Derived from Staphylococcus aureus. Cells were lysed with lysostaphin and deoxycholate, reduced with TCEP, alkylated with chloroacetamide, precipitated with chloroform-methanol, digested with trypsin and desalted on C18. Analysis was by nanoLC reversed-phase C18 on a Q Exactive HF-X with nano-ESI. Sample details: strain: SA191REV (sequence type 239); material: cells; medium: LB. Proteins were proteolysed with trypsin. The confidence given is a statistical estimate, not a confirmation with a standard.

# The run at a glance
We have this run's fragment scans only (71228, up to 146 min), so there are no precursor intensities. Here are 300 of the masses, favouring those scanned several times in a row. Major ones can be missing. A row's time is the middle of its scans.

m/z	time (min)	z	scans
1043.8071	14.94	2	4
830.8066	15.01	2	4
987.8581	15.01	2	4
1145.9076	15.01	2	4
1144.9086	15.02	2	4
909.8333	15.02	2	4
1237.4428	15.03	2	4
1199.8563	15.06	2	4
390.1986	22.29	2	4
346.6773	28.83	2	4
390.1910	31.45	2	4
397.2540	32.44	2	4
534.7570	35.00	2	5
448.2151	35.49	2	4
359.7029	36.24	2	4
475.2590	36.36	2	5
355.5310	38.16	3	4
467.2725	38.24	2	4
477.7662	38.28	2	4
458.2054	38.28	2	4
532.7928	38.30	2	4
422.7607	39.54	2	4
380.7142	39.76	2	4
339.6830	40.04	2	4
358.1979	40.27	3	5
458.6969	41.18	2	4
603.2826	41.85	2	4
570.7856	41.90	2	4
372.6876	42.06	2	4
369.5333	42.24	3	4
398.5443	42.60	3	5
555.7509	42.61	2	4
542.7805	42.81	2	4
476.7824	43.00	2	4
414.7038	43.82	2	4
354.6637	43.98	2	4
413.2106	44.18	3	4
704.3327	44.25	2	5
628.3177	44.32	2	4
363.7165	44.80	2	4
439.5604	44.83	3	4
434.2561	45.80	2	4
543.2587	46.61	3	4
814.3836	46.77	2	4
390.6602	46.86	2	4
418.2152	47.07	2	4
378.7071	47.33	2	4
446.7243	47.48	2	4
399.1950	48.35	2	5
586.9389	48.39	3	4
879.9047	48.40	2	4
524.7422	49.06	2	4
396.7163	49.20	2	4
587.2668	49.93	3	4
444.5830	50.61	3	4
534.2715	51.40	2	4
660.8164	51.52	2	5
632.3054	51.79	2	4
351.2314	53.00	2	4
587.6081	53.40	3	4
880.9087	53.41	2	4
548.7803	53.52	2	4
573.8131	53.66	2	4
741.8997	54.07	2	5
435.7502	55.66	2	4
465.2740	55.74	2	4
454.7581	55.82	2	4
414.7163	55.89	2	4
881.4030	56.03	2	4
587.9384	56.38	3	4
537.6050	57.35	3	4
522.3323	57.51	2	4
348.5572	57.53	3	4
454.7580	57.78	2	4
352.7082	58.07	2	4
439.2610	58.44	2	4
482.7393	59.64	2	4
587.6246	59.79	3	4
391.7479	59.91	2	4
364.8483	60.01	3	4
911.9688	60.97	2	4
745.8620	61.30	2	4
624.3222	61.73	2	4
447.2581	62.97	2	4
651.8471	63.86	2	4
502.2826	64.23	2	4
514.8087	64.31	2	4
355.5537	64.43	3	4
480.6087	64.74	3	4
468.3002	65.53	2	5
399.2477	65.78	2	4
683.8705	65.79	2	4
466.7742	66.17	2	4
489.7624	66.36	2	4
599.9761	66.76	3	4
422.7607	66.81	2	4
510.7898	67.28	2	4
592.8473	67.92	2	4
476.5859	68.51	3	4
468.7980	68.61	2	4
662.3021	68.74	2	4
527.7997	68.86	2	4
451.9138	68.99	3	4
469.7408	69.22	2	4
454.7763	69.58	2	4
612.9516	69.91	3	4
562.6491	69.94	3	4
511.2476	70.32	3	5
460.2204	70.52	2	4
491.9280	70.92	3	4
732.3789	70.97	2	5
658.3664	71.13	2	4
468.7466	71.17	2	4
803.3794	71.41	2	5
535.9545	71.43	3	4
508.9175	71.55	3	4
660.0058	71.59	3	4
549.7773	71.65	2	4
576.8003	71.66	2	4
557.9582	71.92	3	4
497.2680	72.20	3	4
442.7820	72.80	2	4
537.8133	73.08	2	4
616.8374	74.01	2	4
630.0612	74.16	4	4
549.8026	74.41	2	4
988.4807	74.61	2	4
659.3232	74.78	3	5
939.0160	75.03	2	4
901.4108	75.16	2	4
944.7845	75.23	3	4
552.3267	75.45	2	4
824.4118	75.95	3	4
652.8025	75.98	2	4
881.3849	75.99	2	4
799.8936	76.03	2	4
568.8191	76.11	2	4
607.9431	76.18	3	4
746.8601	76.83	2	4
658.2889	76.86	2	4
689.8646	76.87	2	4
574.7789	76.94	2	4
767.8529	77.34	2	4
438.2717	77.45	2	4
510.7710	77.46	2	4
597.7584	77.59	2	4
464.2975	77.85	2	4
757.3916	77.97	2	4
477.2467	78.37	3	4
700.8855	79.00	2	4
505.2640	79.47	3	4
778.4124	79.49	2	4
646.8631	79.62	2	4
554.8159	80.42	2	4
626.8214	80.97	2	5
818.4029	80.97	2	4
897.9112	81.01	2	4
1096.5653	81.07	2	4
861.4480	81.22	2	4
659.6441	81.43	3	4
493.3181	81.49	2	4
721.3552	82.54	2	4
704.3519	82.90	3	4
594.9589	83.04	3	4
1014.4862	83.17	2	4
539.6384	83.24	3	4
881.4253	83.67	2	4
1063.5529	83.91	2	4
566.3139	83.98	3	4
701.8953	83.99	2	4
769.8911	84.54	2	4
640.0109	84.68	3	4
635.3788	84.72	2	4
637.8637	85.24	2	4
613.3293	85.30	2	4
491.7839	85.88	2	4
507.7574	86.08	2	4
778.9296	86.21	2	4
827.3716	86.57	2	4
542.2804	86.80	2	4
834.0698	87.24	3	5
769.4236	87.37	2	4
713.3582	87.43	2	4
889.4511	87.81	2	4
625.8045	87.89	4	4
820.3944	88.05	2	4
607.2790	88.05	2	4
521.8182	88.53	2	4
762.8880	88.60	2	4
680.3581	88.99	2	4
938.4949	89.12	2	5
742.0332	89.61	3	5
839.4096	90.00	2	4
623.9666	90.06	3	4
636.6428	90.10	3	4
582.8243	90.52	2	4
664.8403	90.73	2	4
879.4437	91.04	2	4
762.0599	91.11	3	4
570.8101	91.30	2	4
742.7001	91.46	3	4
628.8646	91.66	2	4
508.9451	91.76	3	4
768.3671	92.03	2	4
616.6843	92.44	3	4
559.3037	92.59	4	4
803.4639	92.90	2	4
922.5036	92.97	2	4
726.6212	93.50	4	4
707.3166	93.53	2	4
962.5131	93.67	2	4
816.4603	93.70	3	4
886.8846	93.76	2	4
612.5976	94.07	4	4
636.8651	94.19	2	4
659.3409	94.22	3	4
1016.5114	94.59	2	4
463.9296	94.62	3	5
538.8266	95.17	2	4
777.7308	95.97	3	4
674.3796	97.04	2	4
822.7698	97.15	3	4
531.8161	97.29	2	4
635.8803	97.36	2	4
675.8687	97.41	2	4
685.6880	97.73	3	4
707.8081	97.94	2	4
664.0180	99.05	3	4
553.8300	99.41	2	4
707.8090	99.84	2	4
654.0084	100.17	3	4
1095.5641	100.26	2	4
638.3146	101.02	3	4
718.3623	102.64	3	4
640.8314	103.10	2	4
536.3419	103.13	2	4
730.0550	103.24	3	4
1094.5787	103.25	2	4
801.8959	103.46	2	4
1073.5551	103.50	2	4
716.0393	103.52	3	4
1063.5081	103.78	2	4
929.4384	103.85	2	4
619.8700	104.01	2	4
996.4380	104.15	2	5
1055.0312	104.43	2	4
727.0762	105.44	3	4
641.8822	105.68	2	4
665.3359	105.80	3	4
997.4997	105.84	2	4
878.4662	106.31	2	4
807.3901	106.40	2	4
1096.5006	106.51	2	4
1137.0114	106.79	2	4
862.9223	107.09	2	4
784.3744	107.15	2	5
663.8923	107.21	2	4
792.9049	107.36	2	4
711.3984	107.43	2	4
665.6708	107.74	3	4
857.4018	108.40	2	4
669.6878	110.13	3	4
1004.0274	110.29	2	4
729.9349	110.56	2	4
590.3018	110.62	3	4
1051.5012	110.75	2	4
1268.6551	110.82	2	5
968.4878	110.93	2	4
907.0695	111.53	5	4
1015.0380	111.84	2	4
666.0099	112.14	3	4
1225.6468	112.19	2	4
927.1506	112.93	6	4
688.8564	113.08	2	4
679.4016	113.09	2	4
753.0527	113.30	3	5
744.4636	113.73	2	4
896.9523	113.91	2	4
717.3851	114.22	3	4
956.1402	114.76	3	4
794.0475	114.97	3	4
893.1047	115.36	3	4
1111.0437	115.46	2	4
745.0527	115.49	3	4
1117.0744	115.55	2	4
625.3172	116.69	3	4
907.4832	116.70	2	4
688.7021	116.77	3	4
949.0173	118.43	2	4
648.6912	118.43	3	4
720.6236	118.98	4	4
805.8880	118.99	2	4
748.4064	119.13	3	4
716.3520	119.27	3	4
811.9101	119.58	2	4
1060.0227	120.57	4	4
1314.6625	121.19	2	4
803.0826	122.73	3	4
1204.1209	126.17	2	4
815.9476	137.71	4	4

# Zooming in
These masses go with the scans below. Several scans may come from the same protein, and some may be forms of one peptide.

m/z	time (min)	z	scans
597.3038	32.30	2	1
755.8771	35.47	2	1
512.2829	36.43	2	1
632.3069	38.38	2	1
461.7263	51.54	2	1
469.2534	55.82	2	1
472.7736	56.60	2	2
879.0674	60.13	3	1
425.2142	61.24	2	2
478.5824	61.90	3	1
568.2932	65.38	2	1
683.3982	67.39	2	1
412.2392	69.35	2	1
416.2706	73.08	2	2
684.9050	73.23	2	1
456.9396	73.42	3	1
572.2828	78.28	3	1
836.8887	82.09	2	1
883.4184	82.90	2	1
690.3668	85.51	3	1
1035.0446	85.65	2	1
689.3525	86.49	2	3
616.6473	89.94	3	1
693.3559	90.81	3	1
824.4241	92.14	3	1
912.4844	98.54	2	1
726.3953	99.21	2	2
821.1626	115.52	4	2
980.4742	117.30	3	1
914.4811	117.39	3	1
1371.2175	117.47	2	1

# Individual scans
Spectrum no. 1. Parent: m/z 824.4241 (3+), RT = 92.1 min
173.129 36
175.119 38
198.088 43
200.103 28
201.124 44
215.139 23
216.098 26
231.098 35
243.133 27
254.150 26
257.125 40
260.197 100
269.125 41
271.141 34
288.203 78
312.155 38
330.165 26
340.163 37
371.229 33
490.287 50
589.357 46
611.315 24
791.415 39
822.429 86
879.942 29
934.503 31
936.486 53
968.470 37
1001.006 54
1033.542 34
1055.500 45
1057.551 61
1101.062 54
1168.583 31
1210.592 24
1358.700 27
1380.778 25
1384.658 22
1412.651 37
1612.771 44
Peptide matches: {"AAQSLELDERPLEDISDVTELK": 0.50, "AAQSLELDERPLDEISDVTELK": 0.40}
Different peptides fit this precursor.
Fragment matches (best match): 173.129 internal SL-CO; 198.088 internal QS-H2O; 200.103 internal AQ; 201.124 internal SL; 215.139 internal LE-CO; 216.098 internal QS; 231.098 internal TE; 243.133 internal LE; 260.197 y2; 271.141 b3; 312.155 internal SLE-H2O; 330.165 internal SLE; 340.163 b4-H2O; 371.229 y3-H2O; 490.287 y4; 589.357 y5; 791.415 y7; 822.429 y14 2+; 879.942 y15 2+; 936.486 y16 2+; 1001.006 y17 2+; 1057.551 y18 2+; 1101.062 y19 2+; 1358.700 y12

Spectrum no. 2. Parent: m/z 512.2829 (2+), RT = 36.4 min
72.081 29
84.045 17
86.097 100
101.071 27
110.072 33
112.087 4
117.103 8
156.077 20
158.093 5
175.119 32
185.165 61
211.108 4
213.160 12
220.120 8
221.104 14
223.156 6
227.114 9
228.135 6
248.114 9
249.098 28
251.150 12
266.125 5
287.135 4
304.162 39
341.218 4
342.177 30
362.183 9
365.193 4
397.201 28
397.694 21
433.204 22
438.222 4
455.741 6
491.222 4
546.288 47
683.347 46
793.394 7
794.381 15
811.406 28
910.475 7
Peptide matches: {"IVQHLEER": 0.99}
Source protein: Uncharacterized protein SAV0385 (SAV0385, P60854)
Fragment matches: 72.081 imm V; 84.045 imm E-H2O; 86.097 imm L/I; 101.071 imm Q; 110.072 imm H; 112.087 imm R-NH3; 158.093 y1-NH3; 175.119 y1; 185.165 a2; 213.160 b2; 223.156 internal HL-CO; 228.135 internal VQ; 251.150 internal HL; 266.125 internal QH; 287.135 y2-NH3; 304.162 y2; 341.218 b3; 342.177 y5 2+; 365.193 internal VQH; 397.201 y6-H2O 2+; 397.694 y6-NH3 2+; 433.204 y3; 455.741 y7 2+; 546.288 y4; 683.347 y5; 793.394 y6-H2O; 794.381 y6-NH3; 811.406 y6; 910.475 y7

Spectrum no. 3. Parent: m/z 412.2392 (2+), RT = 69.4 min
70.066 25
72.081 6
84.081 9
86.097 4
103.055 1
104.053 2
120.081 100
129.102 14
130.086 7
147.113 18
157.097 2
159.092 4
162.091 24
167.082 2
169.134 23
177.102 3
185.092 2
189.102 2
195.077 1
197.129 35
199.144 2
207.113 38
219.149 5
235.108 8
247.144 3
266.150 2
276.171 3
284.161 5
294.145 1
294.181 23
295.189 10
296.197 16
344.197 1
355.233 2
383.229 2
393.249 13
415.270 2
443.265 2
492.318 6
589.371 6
Peptide matches: {"FSPVVFK": 0.99}
Source protein: Dihydrolipoamide acetyltransferase component of pyruvate dehydrogenase complex (bmfBB, A0A2I7Y567)
Fragment matches: 70.066 imm P; 72.081 imm V; 84.081 imm K-NH3; 120.081 imm F; 129.102 y1-H2O; 130.086 y1-NH3; 147.113 y1; 157.097 internal SP-CO; 167.082 internal SP-H2O; 169.134 internal PV-CO; 185.092 internal SP; 197.129 internal PV; 199.144 internal VV; 207.113 a2; 219.149 internal VF-CO; 235.108 b2; 247.144 internal VF; 266.150 internal SPV-H2O; 276.171 y2-H2O; 284.161 internal SPV; 294.181 y2; 295.189 y5 2+; 296.197 internal PVV; 383.229 internal SPVV; 393.249 y3; 443.265 internal PVVF; 492.318 y4; 589.371 y5

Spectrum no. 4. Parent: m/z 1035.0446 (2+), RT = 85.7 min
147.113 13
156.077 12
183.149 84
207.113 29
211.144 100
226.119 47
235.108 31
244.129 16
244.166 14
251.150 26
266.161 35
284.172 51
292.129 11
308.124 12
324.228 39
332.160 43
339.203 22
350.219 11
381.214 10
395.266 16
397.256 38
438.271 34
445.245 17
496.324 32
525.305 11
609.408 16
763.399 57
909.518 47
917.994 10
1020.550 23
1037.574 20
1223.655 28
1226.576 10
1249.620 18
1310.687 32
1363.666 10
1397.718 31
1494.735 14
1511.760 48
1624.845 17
Peptide matches: {"AYPLLNSSWQGNEIVLHK": 0.99}
Source protein: Dihydrolipoamide acetyltransferase component of pyruvate dehydrogenase complex (bmfBB, A0A2I7Y567)
Fragment matches: 147.113 y1; 183.149 internal PL-CO; 207.113 a2; 211.144 internal PL; 235.108 b2; 251.150 internal LH; 266.161 y2-H2O; 284.172 y2; 324.228 internal PLL; 332.160 b3; 350.219 internal VLH; 397.256 y3; 438.271 internal PLLN; 445.245 b4; 496.324 y4; 525.305 internal PLLNS; 609.408 y5; 909.518 y8; 917.994 y16 2+; 1020.550 y9-NH3; 1037.574 y9; 1223.655 y10; 1310.687 y11; 1397.718 y12; 1494.735 y13-NH3; 1511.760 y13; 1624.845 y14

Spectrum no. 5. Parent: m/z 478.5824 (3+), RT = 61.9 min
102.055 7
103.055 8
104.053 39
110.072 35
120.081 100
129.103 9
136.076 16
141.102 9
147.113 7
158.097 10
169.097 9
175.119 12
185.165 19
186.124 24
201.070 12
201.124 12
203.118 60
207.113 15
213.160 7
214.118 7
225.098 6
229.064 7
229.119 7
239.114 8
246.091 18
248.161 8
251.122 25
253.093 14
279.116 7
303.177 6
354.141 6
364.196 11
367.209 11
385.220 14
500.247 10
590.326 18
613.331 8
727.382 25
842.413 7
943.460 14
Peptide matches: {"FMVITDHSQSLR": 0.90}
Source protein: DNA polymerase beta (TMSFP482_10290, A0A5S9C473)
Fragment matches: 104.053 imm M; 110.072 imm H; 120.081 imm F; 175.119 y1; 185.165 internal VI-CO; 201.124 internal SL; 213.160 internal VI; 225.098 internal HS; 251.122 a2; 253.093 internal DH; 279.116 b2; 354.141 internal TDH; 364.196 y6 2+; 590.326 y5; 727.382 y6; 842.413 y7; 943.460 y8

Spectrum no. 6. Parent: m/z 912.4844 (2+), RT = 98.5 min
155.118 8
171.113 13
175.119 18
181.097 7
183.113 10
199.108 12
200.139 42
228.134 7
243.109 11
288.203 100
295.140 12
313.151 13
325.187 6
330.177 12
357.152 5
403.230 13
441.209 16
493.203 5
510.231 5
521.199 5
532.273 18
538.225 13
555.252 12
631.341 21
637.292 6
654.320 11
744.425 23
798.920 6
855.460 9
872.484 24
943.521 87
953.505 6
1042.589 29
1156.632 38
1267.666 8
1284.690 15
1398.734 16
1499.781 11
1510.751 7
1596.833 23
Peptide matches: {"NLPTNQNVAQLVEDLR": 0.99}
Source protein: Uncharacterized protein SAV0385 (SAV0385, P60854)
Fragment matches: 171.113 internal VA; 175.119 y1; 181.097 internal PT-H2O; 199.108 internal PT; 200.139 a2; 228.134 b2; 243.109 internal NQ; 288.203 y2; 295.140 internal PTN-H2O; 313.151 internal PTN; 325.187 b3; 357.152 internal NQN; 403.230 y3; 441.209 internal PTNQ; 532.273 y4; 555.252 internal PTNQN; 631.341 y5; 654.320 internal PTNQNV; 744.425 y6; 798.920 y14 2+; 855.460 y15 2+; 872.484 y7; 943.521 y8; 1042.589 y9; 1156.632 y10; 1267.666 y11-NH3; 1284.690 y11; 1398.734 y12; 1499.781 y13; 1596.833 y14

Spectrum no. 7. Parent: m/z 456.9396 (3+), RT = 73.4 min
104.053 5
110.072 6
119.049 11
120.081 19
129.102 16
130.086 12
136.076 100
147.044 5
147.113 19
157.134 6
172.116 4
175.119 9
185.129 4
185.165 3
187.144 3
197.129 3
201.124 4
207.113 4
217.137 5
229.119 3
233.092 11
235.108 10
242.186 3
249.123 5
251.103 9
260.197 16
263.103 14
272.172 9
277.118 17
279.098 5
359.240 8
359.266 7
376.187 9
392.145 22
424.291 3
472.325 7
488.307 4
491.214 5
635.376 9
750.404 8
Peptide matches: {"KPVVINDMIAIR": 0.90}
Source protein: Dihydrolipoamide acetyltransferase component of pyruvate dehydrogenase complex (bmfBB, A0A2I7Y567)
Fragment matches: 104.053 imm M; 175.119 y1; 359.240 y3; 424.291 b4; 472.325 y4

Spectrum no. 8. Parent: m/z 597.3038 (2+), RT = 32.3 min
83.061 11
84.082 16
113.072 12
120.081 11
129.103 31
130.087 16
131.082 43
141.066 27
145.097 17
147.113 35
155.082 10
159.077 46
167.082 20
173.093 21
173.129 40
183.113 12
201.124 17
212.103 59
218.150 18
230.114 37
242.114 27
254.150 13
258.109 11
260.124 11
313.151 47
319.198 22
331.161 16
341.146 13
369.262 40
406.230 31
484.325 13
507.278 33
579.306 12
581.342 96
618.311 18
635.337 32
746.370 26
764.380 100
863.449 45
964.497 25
Peptide matches: {"ASATVEQTSTAK": 0.99}
Source protein: Dihydrolipoamide acetyltransferase component of pyruvate dehydrogenase complex (bmfBB, A0A2I7Y567)
Fragment matches: 84.082 imm K-NH3; 129.103 y1-H2O; 130.087 y1-NH3; 131.082 a2; 141.066 b2-H2O; 145.097 internal AT-CO; 147.113 y1; 155.082 internal AT-H2O; 159.077 b2; 173.093 internal AT; 201.124 y2-NH3; 212.103 b3-H2O; 218.150 y2; 230.114 b3; 242.114 internal SAT-H2O; 258.109 internal EQ; 260.124 internal SAT; 313.151 b4-H2O; 319.198 y3; 331.161 b4; 406.230 y4; 507.278 y5; 618.311 y6-NH3; 635.337 y6; 746.370 y7-H2O; 764.380 y7; 863.449 y8; 964.497 y9

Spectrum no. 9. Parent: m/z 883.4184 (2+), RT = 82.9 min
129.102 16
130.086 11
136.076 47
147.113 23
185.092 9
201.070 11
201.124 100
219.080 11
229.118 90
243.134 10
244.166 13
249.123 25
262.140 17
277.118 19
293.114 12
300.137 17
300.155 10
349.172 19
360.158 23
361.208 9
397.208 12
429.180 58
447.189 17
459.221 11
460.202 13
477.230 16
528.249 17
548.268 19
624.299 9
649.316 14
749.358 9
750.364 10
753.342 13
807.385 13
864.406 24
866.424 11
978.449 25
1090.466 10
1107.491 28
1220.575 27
Peptide matches: {"DIMSVIENGGTTAQSDK": 0.65, "DLMSVIENGGTTAQSDK": 0.35}
Leucine and isoleucine cannot be told apart here.
Source protein: Dihydrolipoamide acetyltransferase component of pyruvate dehydrogenase complex (bmfBB, A0A2I7Y567)
Fragment matches (best match): 129.102 y1-H2O; 130.086 y1-NH3; 147.113 y1; 201.070 internal MS-H2O; 201.124 a2; 219.080 internal MS; 229.118 b2; 243.134 internal IE; 262.140 y2; 349.172 y3; 360.158 b3; 429.180 b4-H2O; 447.189 b4; 459.221 y4-H2O; 460.202 y4-NH3; 477.230 y4; 528.249 b5-H2O; 548.268 y5; 649.316 y6; 750.364 y7; 807.385 y8; 864.406 y9; 978.449 y10; 1090.466 y11-NH3; 1107.491 y11; 1220.575 y12

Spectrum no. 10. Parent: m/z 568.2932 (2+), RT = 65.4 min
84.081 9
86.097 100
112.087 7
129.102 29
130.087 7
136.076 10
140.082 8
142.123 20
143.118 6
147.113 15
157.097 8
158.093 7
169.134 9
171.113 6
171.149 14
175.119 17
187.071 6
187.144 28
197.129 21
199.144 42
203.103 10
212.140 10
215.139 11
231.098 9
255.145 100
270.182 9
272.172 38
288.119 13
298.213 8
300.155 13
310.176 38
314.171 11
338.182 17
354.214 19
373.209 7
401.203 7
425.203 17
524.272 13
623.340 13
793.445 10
Peptide matches: {"GVAEVINDYR": 0.50, "TTKHLEDYK isolated at M+1": 0.10, "another sequence or form": 0.40}
Different peptides fit this precursor.
Source protein: DNA polymerase beta (TMSFP482_10290, A0A5S9C473), if the peptide is right
Fragment matches (best match): 86.097 imm L/I; 112.087 imm R-NH3; 129.102 a2; 136.076 imm Y; 157.097 b2; 158.093 y1-NH3; 175.119 y1; 300.155 internal VAE; 338.182 y2

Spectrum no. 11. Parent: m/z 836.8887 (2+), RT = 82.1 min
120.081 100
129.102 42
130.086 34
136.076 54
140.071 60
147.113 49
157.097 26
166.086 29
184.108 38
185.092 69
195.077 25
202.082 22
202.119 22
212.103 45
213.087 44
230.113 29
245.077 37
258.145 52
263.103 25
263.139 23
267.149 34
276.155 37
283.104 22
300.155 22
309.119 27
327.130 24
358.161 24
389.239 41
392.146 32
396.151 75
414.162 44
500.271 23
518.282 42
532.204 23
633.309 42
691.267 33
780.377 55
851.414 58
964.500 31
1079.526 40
Peptide matches: {"QTNSYDLAFDELEK": 0.99}
Source protein: Uncharacterized protein SAV0385 (SAV0385, P60854)
Fragment matches: 120.081 imm F; 129.102 y1-H2O; 130.086 y1-NH3; 136.076 imm Y; 147.113 y1; 202.082 internal NS; 202.119 a2; 212.103 b2-H2O; 213.087 b2-NH3; 230.113 b2; 245.077 internal DE; 258.145 y2-H2O; 263.103 internal FD; 276.155 y2; 300.155 internal DLA; 327.130 b3-NH3; 358.161 internal DEL; 389.239 y3; 392.146 internal FDE; 414.162 b4-NH3; 500.271 y4-H2O; 518.282 y4; 633.309 y5; 691.267 b6-H2O; 780.377 y6; 851.414 y7; 964.500 y8; 1079.526 y9

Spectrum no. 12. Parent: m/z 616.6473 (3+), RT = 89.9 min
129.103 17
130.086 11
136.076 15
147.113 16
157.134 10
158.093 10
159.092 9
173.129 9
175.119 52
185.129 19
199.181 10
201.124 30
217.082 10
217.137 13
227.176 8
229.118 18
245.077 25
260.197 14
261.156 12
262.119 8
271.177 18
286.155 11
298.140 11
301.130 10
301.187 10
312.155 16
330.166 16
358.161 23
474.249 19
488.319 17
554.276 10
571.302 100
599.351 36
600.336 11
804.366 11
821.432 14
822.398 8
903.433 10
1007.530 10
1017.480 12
Peptide matches: {"IYEHFNVNFIPPAMR": 0.90}
Source protein: DNA polymerase beta (TMSFP482_10290, A0A5S9C473)
Fragment matches: 136.076 imm Y; 158.093 y1-NH3; 175.119 y1; 286.155 y5 2+; 474.249 y4; 554.276 y5-NH3; 571.302 y5; 804.366 b6; 903.433 b7; 1017.480 b8

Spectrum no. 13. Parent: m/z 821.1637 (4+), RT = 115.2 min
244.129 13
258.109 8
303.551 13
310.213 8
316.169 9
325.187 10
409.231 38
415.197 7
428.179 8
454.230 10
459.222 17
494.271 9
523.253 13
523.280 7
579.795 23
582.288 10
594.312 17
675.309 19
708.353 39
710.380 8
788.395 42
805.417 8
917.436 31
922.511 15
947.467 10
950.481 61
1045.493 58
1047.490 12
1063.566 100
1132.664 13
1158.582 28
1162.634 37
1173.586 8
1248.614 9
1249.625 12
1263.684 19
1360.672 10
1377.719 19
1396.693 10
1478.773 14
Peptide matches: {"DGYKPNIEQLMALAEETNTVLEINANPHR isolated at M+1": 0.99}
Source protein: DNA polymerase beta (TMSFP482_10290, A0A5S9C473)
Fragment matches: 258.109 internal EQ; 316.169 internal LMA; 325.187 internal PNI; 409.231 y3; 454.230 internal PNIE; 459.222 b8 2+; 523.253 b9 2+; 523.280 y4; 579.795 b10 2+; 582.288 internal PNIEQ; 594.312 y5; 675.309 b6; 708.353 y6; 788.395 b7; 917.436 b8; 950.481 y8; 1045.493 b9; 1063.566 y9; 1158.582 b10; 1162.634 y10; 1263.684 y11; 1377.719 y12; 1478.773 y13

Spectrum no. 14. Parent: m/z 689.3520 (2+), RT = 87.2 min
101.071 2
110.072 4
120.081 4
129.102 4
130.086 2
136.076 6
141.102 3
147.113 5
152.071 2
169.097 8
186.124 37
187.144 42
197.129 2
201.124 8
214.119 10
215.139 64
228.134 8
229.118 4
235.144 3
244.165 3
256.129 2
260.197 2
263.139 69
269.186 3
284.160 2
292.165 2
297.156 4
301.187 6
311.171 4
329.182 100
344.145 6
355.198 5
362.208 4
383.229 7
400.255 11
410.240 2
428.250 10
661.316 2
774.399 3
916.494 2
Peptide matches: {"DLDFIISTDNPK": 0.90}
Source protein: DNA polymerase beta (TMSFP482_10290, A0A5S9C473)
Fragment matches: 120.081 imm F; 129.102 y1-H2O; 130.086 y1-NH3; 147.113 y1; 201.124 a2; 229.118 b2; 244.165 y2; 344.145 b3; 661.316 y6; 774.399 y7

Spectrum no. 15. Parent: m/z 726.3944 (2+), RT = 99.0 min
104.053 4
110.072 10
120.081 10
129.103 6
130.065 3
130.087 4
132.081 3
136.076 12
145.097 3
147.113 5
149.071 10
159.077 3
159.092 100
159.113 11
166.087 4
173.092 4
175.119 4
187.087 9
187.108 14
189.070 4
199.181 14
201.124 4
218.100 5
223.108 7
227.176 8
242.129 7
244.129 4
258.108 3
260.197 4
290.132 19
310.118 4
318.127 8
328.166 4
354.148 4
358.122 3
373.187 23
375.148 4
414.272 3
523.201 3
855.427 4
Peptide matches: {"LLEQIATYMELK": 0.90}
Source protein: DNA polymerase beta (TMSFP482_10290, A0A5S9C473)
Fragment matches: 104.053 imm M; 129.103 y1-H2O; 130.087 y1-NH3; 136.076 imm Y; 147.113 y1; 199.181 a2; 227.176 b2; 260.197 y2; 855.427 y7

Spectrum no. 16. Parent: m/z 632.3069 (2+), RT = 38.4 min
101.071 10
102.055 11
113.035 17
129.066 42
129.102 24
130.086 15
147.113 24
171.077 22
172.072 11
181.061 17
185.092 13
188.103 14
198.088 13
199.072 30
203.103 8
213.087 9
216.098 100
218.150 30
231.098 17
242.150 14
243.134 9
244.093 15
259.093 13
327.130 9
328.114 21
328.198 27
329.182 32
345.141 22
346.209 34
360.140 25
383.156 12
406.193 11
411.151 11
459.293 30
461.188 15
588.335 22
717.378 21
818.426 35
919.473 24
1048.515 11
Peptide matches: {"TNETTEEIQAK": 0.99}
Source protein: Dihydrolipoamide acetyltransferase component of pyruvate dehydrogenase complex (bmfBB, A0A2I7Y567)
Fragment matches: 101.071 imm Q; 102.055 imm E; 129.102 y1-H2O; 130.086 y1-NH3; 147.113 y1; 185.092 internal TT-H2O; 188.103 a2; 198.088 b2-H2O; 199.072 b2-NH3; 203.103 internal TT; 213.087 internal ET-H2O; 216.098 b2; 218.150 y2; 231.098 internal ET; 242.150 internal IQ; 243.134 internal EI; 244.093 internal NE; 259.093 internal EE; 327.130 b3-H2O; 328.114 b3-NH3; 328.198 y3-H2O; 329.182 y3-NH3; 345.141 b3; 346.209 y3; 360.140 internal TEE; 459.293 y4; 461.188 internal ETTE; 588.335 y5; 717.378 y6; 818.426 y7; 919.473 y8; 1048.515 y9

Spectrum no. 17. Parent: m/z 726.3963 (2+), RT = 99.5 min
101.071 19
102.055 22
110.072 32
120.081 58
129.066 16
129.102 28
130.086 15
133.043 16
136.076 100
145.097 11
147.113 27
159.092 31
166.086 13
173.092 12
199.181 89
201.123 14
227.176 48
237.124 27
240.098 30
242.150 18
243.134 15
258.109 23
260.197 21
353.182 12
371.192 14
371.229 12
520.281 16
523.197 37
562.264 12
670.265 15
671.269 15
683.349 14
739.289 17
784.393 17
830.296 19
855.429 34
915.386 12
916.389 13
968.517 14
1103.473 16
The same precursor as scan 15 and at about the same time. Recurring here: that scan's b2, y1, y2 and y7.
Peptide matches: {"LLEQIATYMELK": 0.99}
Source protein: DNA polymerase beta (TMSFP482_10290, A0A5S9C473)
Fragment matches: 101.071 imm Q; 102.055 imm E; 129.102 y1-H2O; 130.086 y1-NH3; 136.076 imm Y; 145.097 internal AT-CO; 147.113 y1; 173.092 internal AT; 199.181 a2; 227.176 b2; 240.098 internal EQ-H2O; 242.150 internal QI; 243.134 internal LE; 258.109 internal EQ; 260.197 y2; 353.182 internal LEQ-H2O; 371.192 internal LEQ; 371.229 y3-H2O; 520.281 y4; 683.349 y5; 784.393 y6; 855.429 y7; 968.517 y8

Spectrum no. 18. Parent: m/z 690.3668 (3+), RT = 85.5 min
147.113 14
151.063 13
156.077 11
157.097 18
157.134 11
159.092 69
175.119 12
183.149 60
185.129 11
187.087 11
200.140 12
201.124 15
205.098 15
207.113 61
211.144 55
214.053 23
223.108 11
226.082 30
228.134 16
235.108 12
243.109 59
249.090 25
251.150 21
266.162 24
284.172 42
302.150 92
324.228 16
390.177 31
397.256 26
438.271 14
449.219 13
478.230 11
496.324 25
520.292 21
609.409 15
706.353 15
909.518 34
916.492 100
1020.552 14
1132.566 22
The same neutral mass as scan 4, in a different charge state and at about the same time. The peaks in common include that scan's b2, y1, y2, y3, y4, y5 and y8.
Peptide matches: {"AYPLLNSSWQGNEIVLHK": 0.90}
Source protein: Dihydrolipoamide acetyltransferase component of pyruvate dehydrogenase complex (bmfBB, A0A2I7Y567)
Fragment matches: 147.113 y1; 159.092 imm W; 207.113 a2; 235.108 b2; 266.162 y2-H2O; 284.172 y2; 324.228 internal PLL; 397.256 y3; 438.271 internal PLLN; 496.324 y4; 609.409 y5; 909.518 y8; 1020.552 y9-NH3
Another precursor seems to contribute: TM(ox)TDPIADMLTR (2+), giving 175.119 y1; 249.090 b2; 520.292 y4; 706.353 y6; 916.492 y8; 1132.566 y10

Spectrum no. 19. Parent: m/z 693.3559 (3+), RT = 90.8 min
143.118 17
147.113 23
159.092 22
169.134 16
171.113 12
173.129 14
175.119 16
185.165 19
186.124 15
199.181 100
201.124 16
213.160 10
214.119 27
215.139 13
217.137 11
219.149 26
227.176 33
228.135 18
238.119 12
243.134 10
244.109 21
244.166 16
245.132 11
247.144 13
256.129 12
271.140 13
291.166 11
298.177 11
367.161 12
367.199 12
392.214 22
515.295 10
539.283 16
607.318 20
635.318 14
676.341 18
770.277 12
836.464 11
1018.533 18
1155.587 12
Peptide matches: {"LIEPSAFYHTLQHFTGSK isolated at M+2": 0.90}
Source protein: DNA polymerase beta (TMSFP482_10290, A0A5S9C473)
Fragment matches: 147.113 y1; 199.181 a2; 227.176 b2; 238.119 internal PSA-H2O; 256.129 internal PSA; 291.166 y3; 392.214 y4; 539.283 y5; 676.341 y6; 1018.533 y9; 1155.587 y10

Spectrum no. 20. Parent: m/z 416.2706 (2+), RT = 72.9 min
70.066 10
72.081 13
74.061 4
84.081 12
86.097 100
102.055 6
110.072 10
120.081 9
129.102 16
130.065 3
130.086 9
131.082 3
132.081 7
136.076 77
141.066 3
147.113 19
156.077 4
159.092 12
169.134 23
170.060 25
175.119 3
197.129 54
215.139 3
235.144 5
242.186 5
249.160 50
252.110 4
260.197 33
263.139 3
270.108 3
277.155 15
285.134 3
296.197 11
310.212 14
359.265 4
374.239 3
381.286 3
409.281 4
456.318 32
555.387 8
Peptide matches: {"LYVPVIK": 0.99}
Source protein: Dihydrolipoamide acetyltransferase component of pyruvate dehydrogenase complex (bmfBB, A0A2I7Y567)
Fragment matches: 70.066 imm P; 72.081 imm V; 84.081 imm K-NH3; 86.097 imm L/I; 129.102 y1-H2O; 130.086 y1-NH3; 136.076 imm Y; 147.113 y1; 169.134 internal VP-CO; 197.129 internal VP; 235.144 internal YV-CO; 242.186 y2-H2O; 249.160 a2; 260.197 y2; 263.139 internal YV; 277.155 b2; 296.197 internal VPV; 310.212 internal PVI; 359.265 y3; 409.281 internal VPVI; 456.318 y4; 555.387 y5

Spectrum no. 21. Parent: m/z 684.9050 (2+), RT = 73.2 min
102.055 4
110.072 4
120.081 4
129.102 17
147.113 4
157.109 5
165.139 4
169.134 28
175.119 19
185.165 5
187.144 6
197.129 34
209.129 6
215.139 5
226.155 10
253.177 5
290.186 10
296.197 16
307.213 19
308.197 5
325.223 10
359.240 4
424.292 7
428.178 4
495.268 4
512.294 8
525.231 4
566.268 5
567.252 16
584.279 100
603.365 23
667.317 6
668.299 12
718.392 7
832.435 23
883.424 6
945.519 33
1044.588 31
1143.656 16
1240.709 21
Same neutral mass as scan 7, in a different charge state and at about the same time. The peaks in common include that scan's b4, y1 and y3.
Peptide matches: {"KPVVINDMIAIR": 0.99}
Source protein: Dihydrolipoamide acetyltransferase component of pyruvate dehydrogenase complex (bmfBB, A0A2I7Y567)
Fragment matches: 157.109 y1-H2O; 169.134 internal PV-CO; 175.119 y1; 197.129 internal PV; 209.129 b2-NH3; 226.155 b2; 296.197 internal PVV; 307.213 b3-H2O; 308.197 b3-NH3; 325.223 b3; 359.240 y3; 424.292 b4; 603.365 y5; 718.392 y6; 832.435 y7; 945.519 y8; 1044.588 y9; 1143.656 y10; 1240.709 y11

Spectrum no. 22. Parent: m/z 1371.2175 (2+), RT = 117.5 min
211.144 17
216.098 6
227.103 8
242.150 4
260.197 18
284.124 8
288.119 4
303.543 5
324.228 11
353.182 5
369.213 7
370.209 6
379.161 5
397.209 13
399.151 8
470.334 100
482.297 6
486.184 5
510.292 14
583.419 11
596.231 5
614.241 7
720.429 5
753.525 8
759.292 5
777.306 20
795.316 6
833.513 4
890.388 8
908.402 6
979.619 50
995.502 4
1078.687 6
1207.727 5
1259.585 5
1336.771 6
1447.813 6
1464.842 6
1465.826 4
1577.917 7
Peptide matches: {"ETGESQYLQQLQEEVPEGLIPLLK": 0.99}
Source protein: DNA polymerase beta (TMSFP482_10290, A0A5S9C473)
Fragment matches: 211.144 internal IP; 216.098 internal SQ; 227.103 internal PE; 242.150 internal LQ; 260.197 y2; 284.124 internal PEG; 288.119 b3; 324.228 internal LIP; 370.209 internal LQQ; 379.161 internal SQY; 397.209 internal PEGL; 399.151 b4-H2O; 470.334 y4; 486.184 b5-H2O; 510.292 internal PEGLI; 583.419 y5; 614.241 b6-H2O; 753.525 y7; 777.306 b7-H2O; 795.316 b7; 890.388 b8-H2O; 908.402 b8; 979.619 y9; 1078.687 y10; 1207.727 y11; 1259.585 b11-H2O; 1336.771 y12; 1447.813 y13-NH3; 1464.842 y13; 1577.917 y14

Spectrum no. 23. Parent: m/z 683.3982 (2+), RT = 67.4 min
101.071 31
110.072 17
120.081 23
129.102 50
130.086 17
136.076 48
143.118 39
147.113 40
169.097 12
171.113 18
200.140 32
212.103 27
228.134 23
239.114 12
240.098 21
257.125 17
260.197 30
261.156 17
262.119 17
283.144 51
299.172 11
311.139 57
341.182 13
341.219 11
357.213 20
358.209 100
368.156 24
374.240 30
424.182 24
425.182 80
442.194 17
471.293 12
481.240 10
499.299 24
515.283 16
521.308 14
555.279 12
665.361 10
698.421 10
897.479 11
Peptide matches: {"AVQQQLLNIPNK": 0.99}
Source protein: DNA polymerase beta (TMSFP482_10290, A0A5S9C473)
Fragment matches: 101.071 imm Q; 129.102 y1-H2O; 130.086 y1-NH3; 143.118 a2; 147.113 y1; 171.113 b2; 261.156 y2; 299.172 b3; 341.182 y3-NH3; 341.219 internal LLN; 358.209 y3; 471.293 y4; 698.421 y6

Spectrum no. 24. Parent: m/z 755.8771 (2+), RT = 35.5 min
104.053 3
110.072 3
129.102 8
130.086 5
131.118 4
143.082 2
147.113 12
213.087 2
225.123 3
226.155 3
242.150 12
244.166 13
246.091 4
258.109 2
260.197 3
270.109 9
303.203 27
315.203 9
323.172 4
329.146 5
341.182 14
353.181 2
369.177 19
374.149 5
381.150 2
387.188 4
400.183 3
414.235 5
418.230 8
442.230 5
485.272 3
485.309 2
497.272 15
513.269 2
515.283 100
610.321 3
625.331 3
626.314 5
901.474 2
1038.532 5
Peptide matches: {"MNQVHQQQQELK": 0.90}
Source protein: Uncharacterized protein SAV0385 (SAV0385, P60854)
Fragment matches: 104.053 imm M; 110.072 imm H; 129.102 y1-H2O; 130.086 y1-NH3; 147.113 y1; 246.091 b2; 260.197 y2; 374.149 b3; 901.474 y7; 1038.532 y8

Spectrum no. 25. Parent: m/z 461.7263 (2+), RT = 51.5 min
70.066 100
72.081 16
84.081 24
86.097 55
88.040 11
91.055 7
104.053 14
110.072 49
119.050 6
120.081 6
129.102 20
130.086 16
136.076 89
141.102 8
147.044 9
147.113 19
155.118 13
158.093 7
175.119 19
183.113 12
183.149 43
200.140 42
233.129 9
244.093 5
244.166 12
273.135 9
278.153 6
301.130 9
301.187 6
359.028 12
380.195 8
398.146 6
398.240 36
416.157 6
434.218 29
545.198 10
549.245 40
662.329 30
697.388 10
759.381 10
Peptide matches: {"YPIDQMR": 0.99}
Source protein: DNA polymerase beta (TMSFP482_10290, A0A5S9C473)
Fragment matches: 70.066 imm P; 86.097 imm L/I; 88.040 imm D; 104.053 imm M; 136.076 imm Y; 158.093 y1-NH3; 175.119 y1; 233.129 a2; 244.093 internal DQ; 380.195 y6 2+; 434.218 y3; 549.245 y4; 662.329 y5; 759.381 y6

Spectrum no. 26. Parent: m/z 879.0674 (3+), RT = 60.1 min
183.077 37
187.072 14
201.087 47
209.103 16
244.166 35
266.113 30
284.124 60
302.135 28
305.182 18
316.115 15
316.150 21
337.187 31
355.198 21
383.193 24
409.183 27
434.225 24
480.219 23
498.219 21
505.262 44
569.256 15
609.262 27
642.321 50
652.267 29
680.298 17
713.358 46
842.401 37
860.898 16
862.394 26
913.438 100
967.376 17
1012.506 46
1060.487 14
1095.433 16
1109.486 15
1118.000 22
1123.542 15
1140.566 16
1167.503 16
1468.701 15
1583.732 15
Peptide matches: {"EATVDAEAQHDAEQQVAEAHAEASK": 0.99}
Source protein: a variant or close relative of Uncharacterized protein SAV0385 (SAV0385, P60854)
Fragment matches: 183.077 b2-H2O; 187.072 internal DA; 201.087 b2; 209.103 y4-NH3 2+; 284.124 b3-H2O; 302.135 b3; 305.182 y3; 316.115 internal DAE; 316.150 internal TVD; 383.193 b4-H2O; 409.183 internal AEAH; 434.225 y4; 498.219 b5-H2O; 505.262 y5; 569.256 b6-H2O; 642.321 y6; 713.358 y7; 842.401 y8; 860.898 y16 2+; 913.438 y9; 1012.506 y10; 1060.487 y20 2+; 1109.486 y21-NH3 2+; 1118.000 y21 2+; 1123.542 y11-NH3; 1140.566 y11; 1167.503 b11; 1468.701 y14; 1583.732 y15

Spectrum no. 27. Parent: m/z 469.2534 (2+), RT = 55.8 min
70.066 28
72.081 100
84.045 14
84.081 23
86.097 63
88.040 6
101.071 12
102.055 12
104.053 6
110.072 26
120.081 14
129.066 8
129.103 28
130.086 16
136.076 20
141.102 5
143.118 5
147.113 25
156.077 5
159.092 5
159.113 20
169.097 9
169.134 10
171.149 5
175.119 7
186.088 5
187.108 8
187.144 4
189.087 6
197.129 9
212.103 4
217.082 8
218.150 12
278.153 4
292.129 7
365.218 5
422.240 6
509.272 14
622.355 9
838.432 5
Peptide matches: {"VSELSGFAK": 0.99}
Source protein: DNA polymerase beta (TMSFP482_10290, A0A5S9C473)
Fragment matches: 72.081 imm V; 84.045 imm E-H2O; 84.081 imm K-NH3; 86.097 imm L/I; 102.055 imm E; 120.081 imm F; 129.103 y1-H2O; 130.086 y1-NH3; 147.113 y1; 159.113 a2; 169.097 b2-H2O; 187.108 b2; 189.087 internal SE-CO; 217.082 internal SE; 218.150 y2; 292.129 internal SGF; 365.218 y3; 422.240 y4; 509.272 y5; 622.355 y6; 838.432 y8

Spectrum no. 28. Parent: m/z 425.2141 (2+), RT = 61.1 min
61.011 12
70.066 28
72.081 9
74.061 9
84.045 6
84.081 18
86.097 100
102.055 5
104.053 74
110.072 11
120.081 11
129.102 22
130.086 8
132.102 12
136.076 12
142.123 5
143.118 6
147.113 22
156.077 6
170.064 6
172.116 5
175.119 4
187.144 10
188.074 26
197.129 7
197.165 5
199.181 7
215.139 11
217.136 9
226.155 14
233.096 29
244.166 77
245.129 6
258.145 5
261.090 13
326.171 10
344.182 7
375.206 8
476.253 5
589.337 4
Peptide matches: {"MEITMPK": 0.99}
Source protein: Dihydrolipoamide acetyltransferase component of pyruvate dehydrogenase complex (bmfBB, A0A2I7Y567)
Fragment matches: 70.066 imm P; 74.061 imm T; 84.045 imm E-H2O; 84.081 imm K-NH3; 86.097 imm L/I; 102.055 imm E; 104.053 imm M; 129.102 y1-H2O; 130.086 y1-NH3; 147.113 y1; 187.144 internal IT-CO; 197.129 internal IT-H2O; 215.139 internal IT; 226.155 y2-H2O; 233.096 a2; 244.166 y2; 261.090 b2; 326.171 internal EIT-H2O; 344.182 internal EIT; 375.206 y3; 476.253 y4; 589.337 y5

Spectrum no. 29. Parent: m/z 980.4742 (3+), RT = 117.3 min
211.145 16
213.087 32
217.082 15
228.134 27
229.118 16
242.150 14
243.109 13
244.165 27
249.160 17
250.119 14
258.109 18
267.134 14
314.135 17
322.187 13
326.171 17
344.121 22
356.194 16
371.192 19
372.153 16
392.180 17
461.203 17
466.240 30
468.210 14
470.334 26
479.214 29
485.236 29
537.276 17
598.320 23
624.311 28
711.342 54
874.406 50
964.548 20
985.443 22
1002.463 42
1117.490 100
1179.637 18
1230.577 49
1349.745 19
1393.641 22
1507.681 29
Peptide matches: {"LNQEIIDYIDTLNYIDQYSSAGSFR isolated at M+1": 0.99}
Source protein: DNA polymerase beta (TMSFP482_10290, A0A5S9C473)
Fragment matches: 217.082 internal DT; 228.134 b2; 229.118 internal ID; 243.109 internal NQ; 258.109 internal QE; 322.187 y2; 356.194 b3; 371.192 internal QEI; 372.153 internal NQE; 392.180 internal IDY; 466.240 y4; 468.210 b4-NH3; 485.236 b4; 537.276 y5; 598.320 b5; 624.311 y6; 711.342 y7; 874.406 y8; 985.443 y9-NH3; 1002.463 y9; 1117.490 y10; 1230.577 y11; 1393.641 y12; 1507.681 y13

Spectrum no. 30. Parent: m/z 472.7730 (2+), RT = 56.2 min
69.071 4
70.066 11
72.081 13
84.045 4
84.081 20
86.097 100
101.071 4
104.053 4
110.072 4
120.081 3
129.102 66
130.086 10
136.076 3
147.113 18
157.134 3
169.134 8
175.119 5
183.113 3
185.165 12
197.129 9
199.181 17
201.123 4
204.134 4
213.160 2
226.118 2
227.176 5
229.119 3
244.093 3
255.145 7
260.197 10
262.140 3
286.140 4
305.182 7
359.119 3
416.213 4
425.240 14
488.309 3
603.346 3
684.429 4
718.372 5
Peptide matches: {"ILDGLQTGK": 0.99}
Source protein: Dihydrolipoamide acetyltransferase component of pyruvate dehydrogenase complex (bmfBB, A0A2I7Y567)
Fragment matches: 84.045 imm Q-NH3; 84.081 imm K-NH3; 86.097 imm L/I; 101.071 imm Q; 129.102 y1-H2O; 130.086 y1-NH3; 147.113 y1; 199.181 a2; 201.123 internal LD-CO; 204.134 y2; 227.176 b2; 229.119 internal LD; 286.140 internal LDG; 305.182 y3; 416.213 y4-NH3; 603.346 y6; 718.372 y7

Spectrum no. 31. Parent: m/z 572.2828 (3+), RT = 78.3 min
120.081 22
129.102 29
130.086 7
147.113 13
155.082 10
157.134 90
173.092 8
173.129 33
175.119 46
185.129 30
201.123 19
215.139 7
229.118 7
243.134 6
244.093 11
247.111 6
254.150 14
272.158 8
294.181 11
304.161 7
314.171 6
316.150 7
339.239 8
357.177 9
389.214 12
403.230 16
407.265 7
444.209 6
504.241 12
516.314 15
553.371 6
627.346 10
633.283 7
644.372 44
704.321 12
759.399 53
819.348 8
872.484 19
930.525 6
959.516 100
Peptide matches: {"EATDFKEEDIELFK isolated at M+1": 0.60, "another sequence or form": 0.40}
Source protein: Uncharacterized protein SAV0385 (SAV0385, P60854), if the peptide is right
Fragment matches: 120.081 imm F; 129.102 y1-H2O; 130.086 y1-NH3; 147.113 y1; 173.092 a2; 294.181 y2; 407.265 y3

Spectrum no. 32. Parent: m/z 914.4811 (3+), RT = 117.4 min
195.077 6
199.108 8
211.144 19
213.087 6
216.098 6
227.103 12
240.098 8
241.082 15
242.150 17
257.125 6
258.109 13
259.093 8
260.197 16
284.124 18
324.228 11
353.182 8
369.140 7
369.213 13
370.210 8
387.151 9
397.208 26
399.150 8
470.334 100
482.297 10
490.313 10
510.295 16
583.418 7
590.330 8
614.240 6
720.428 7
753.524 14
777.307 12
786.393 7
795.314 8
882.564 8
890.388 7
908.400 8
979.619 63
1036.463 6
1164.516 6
Same neutral mass as scan 22, at another charge and at about the same time. Recurring here: that scan's b7, b8, y2, y4, y5, y7 and y9.
Peptide matches: {"ETGESQYLQQLQEEVPEGLIPLLK": 0.90}
Source protein: DNA polymerase beta (TMSFP482_10290, A0A5S9C473)
Fragment matches: 199.108 internal PE-CO; 211.144 internal IP; 213.087 b2-H2O; 216.098 internal SQ; 227.103 internal PE; 240.098 internal QE-H2O; 241.082 internal EE-H2O; 242.150 internal LQ; 257.125 internal QQ; 258.109 internal QE; 259.093 internal EE; 260.197 y2; 284.124 internal PEG; 324.228 internal LIP; 369.140 internal QEE-H2O; 370.210 internal LQQ; 387.151 internal QEE; 397.208 internal PEGL; 399.150 b4-H2O; 470.334 y4; 490.313 y9 2+; 510.295 internal PEGLI; 583.418 y5; 614.240 b6-H2O; 753.524 y7; 777.307 b7-H2O; 795.314 b7; 882.564 y8; 890.388 b8-H2O; 908.400 b8; 979.619 y9; 1036.463 b9; 1164.516 b10

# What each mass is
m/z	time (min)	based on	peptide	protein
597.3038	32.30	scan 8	ASATVEQTSTAK	bmfBB
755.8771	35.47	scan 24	MNQVHQQQQELK	SAV0385
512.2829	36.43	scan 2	IVQHLEER	SAV0385
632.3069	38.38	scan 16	TNETTEEIQAK	bmfBB
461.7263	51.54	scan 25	YPIDQMR	DNA polymerase beta (A0A5S9C473)
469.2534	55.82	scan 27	VSELSGFAK	DNA polymerase beta (A0A5S9C473)
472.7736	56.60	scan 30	ILDGLQTGK	bmfBB
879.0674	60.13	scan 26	EATVDAEAQHDAEQQVAEAHAEASK	a variant or close relative of SAV0385
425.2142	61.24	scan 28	MEITMPK	bmfBB
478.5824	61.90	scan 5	FMVITDHSQSLR	DNA polymerase beta (A0A5S9C473)
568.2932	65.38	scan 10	GVAEVINDYR (uncertain)	DNA polymerase beta (A0A5S9C473), if the peptide is right
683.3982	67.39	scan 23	AVQQQLLNIPNK	DNA polymerase beta (A0A5S9C473)
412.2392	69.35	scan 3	FSPVVFK	bmfBB
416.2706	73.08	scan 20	LYVPVIK	bmfBB
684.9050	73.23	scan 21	KPVVINDMIAIR	bmfBB
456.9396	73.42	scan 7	KPVVINDMIAIR	bmfBB
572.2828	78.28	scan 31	EATDFKEEDIELFK isolated at M+1 (uncertain)	SAV0385, if the peptide is right
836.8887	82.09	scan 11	QTNSYDLAFDELEK	SAV0385
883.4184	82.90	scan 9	DIMSVIENGGTTAQSDK (I or L uncertain)	bmfBB
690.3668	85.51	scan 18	AYPLLNSSWQGNEIVLHK	bmfBB
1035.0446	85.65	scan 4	AYPLLNSSWQGNEIVLHK	bmfBB
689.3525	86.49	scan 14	DLDFIISTDNPK	DNA polymerase beta (A0A5S9C473)
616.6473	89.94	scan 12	IYEHFNVNFIPPAMR	DNA polymerase beta (A0A5S9C473)
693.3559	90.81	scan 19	LIEPSAFYHTLQHFTGSK isolated at M+2	DNA polymerase beta (A0A5S9C473)
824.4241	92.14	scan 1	AAQSLELDERPLEDISDVTELK (only a guess)	-
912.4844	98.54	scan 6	NLPTNQNVAQLVEDLR	SAV0385
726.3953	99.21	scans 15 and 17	LLEQIATYMELK	DNA polymerase beta (A0A5S9C473)
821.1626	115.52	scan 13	DGYKPNIEQLMALAEETNTVLEINANPHR isolated at M+1	DNA polymerase beta (A0A5S9C473)
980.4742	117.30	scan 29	LNQEIIDYIDTLNYIDQYSSAGSFR isolated at M+1	DNA polymerase beta (A0A5S9C473)
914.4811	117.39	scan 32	ETGESQYLQQLQEEVPEGLIPLLK	DNA polymerase beta (A0A5S9C473)
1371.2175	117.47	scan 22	ETGESQYLQQLQEEVPEGLIPLLK	DNA polymerase beta (A0A5S9C473)

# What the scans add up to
- Scans 2, 6, 11, 24 and 26: 5 peptides of Uncharacterized protein SAV0385 (SAV0385, P60854) or of its close relatives. Scan 31 may belong here too.
- Scans 3, 4, 7, 8, 9, 16, 18, 20, 21, 28 and 30: 9 peptides of Dihydrolipoamide acetyltransferase component of pyruvate dehydrogenase complex (bmfBB, A0A2I7Y567). These scans cover residues 1-7, 81-91, 103-114, 124-130, 155-171, 266-283, 297-303, 372-383 and 396-404 of its 424 residues.
- Scans 5, 12, 13, 14, 15, 17, 19, 22, 23, 25, 27, 29 and 32: 11 peptides of DNA polymerase beta (TMSFP482_10290, A0A5S9C473). These scans cover residues 9-20, 69-92, 125-133, 153-159, 161-185, 193-216, 244-261, 299-313, 363-374 and 473-501 of its 570 residues. Scan 10 may belong here too.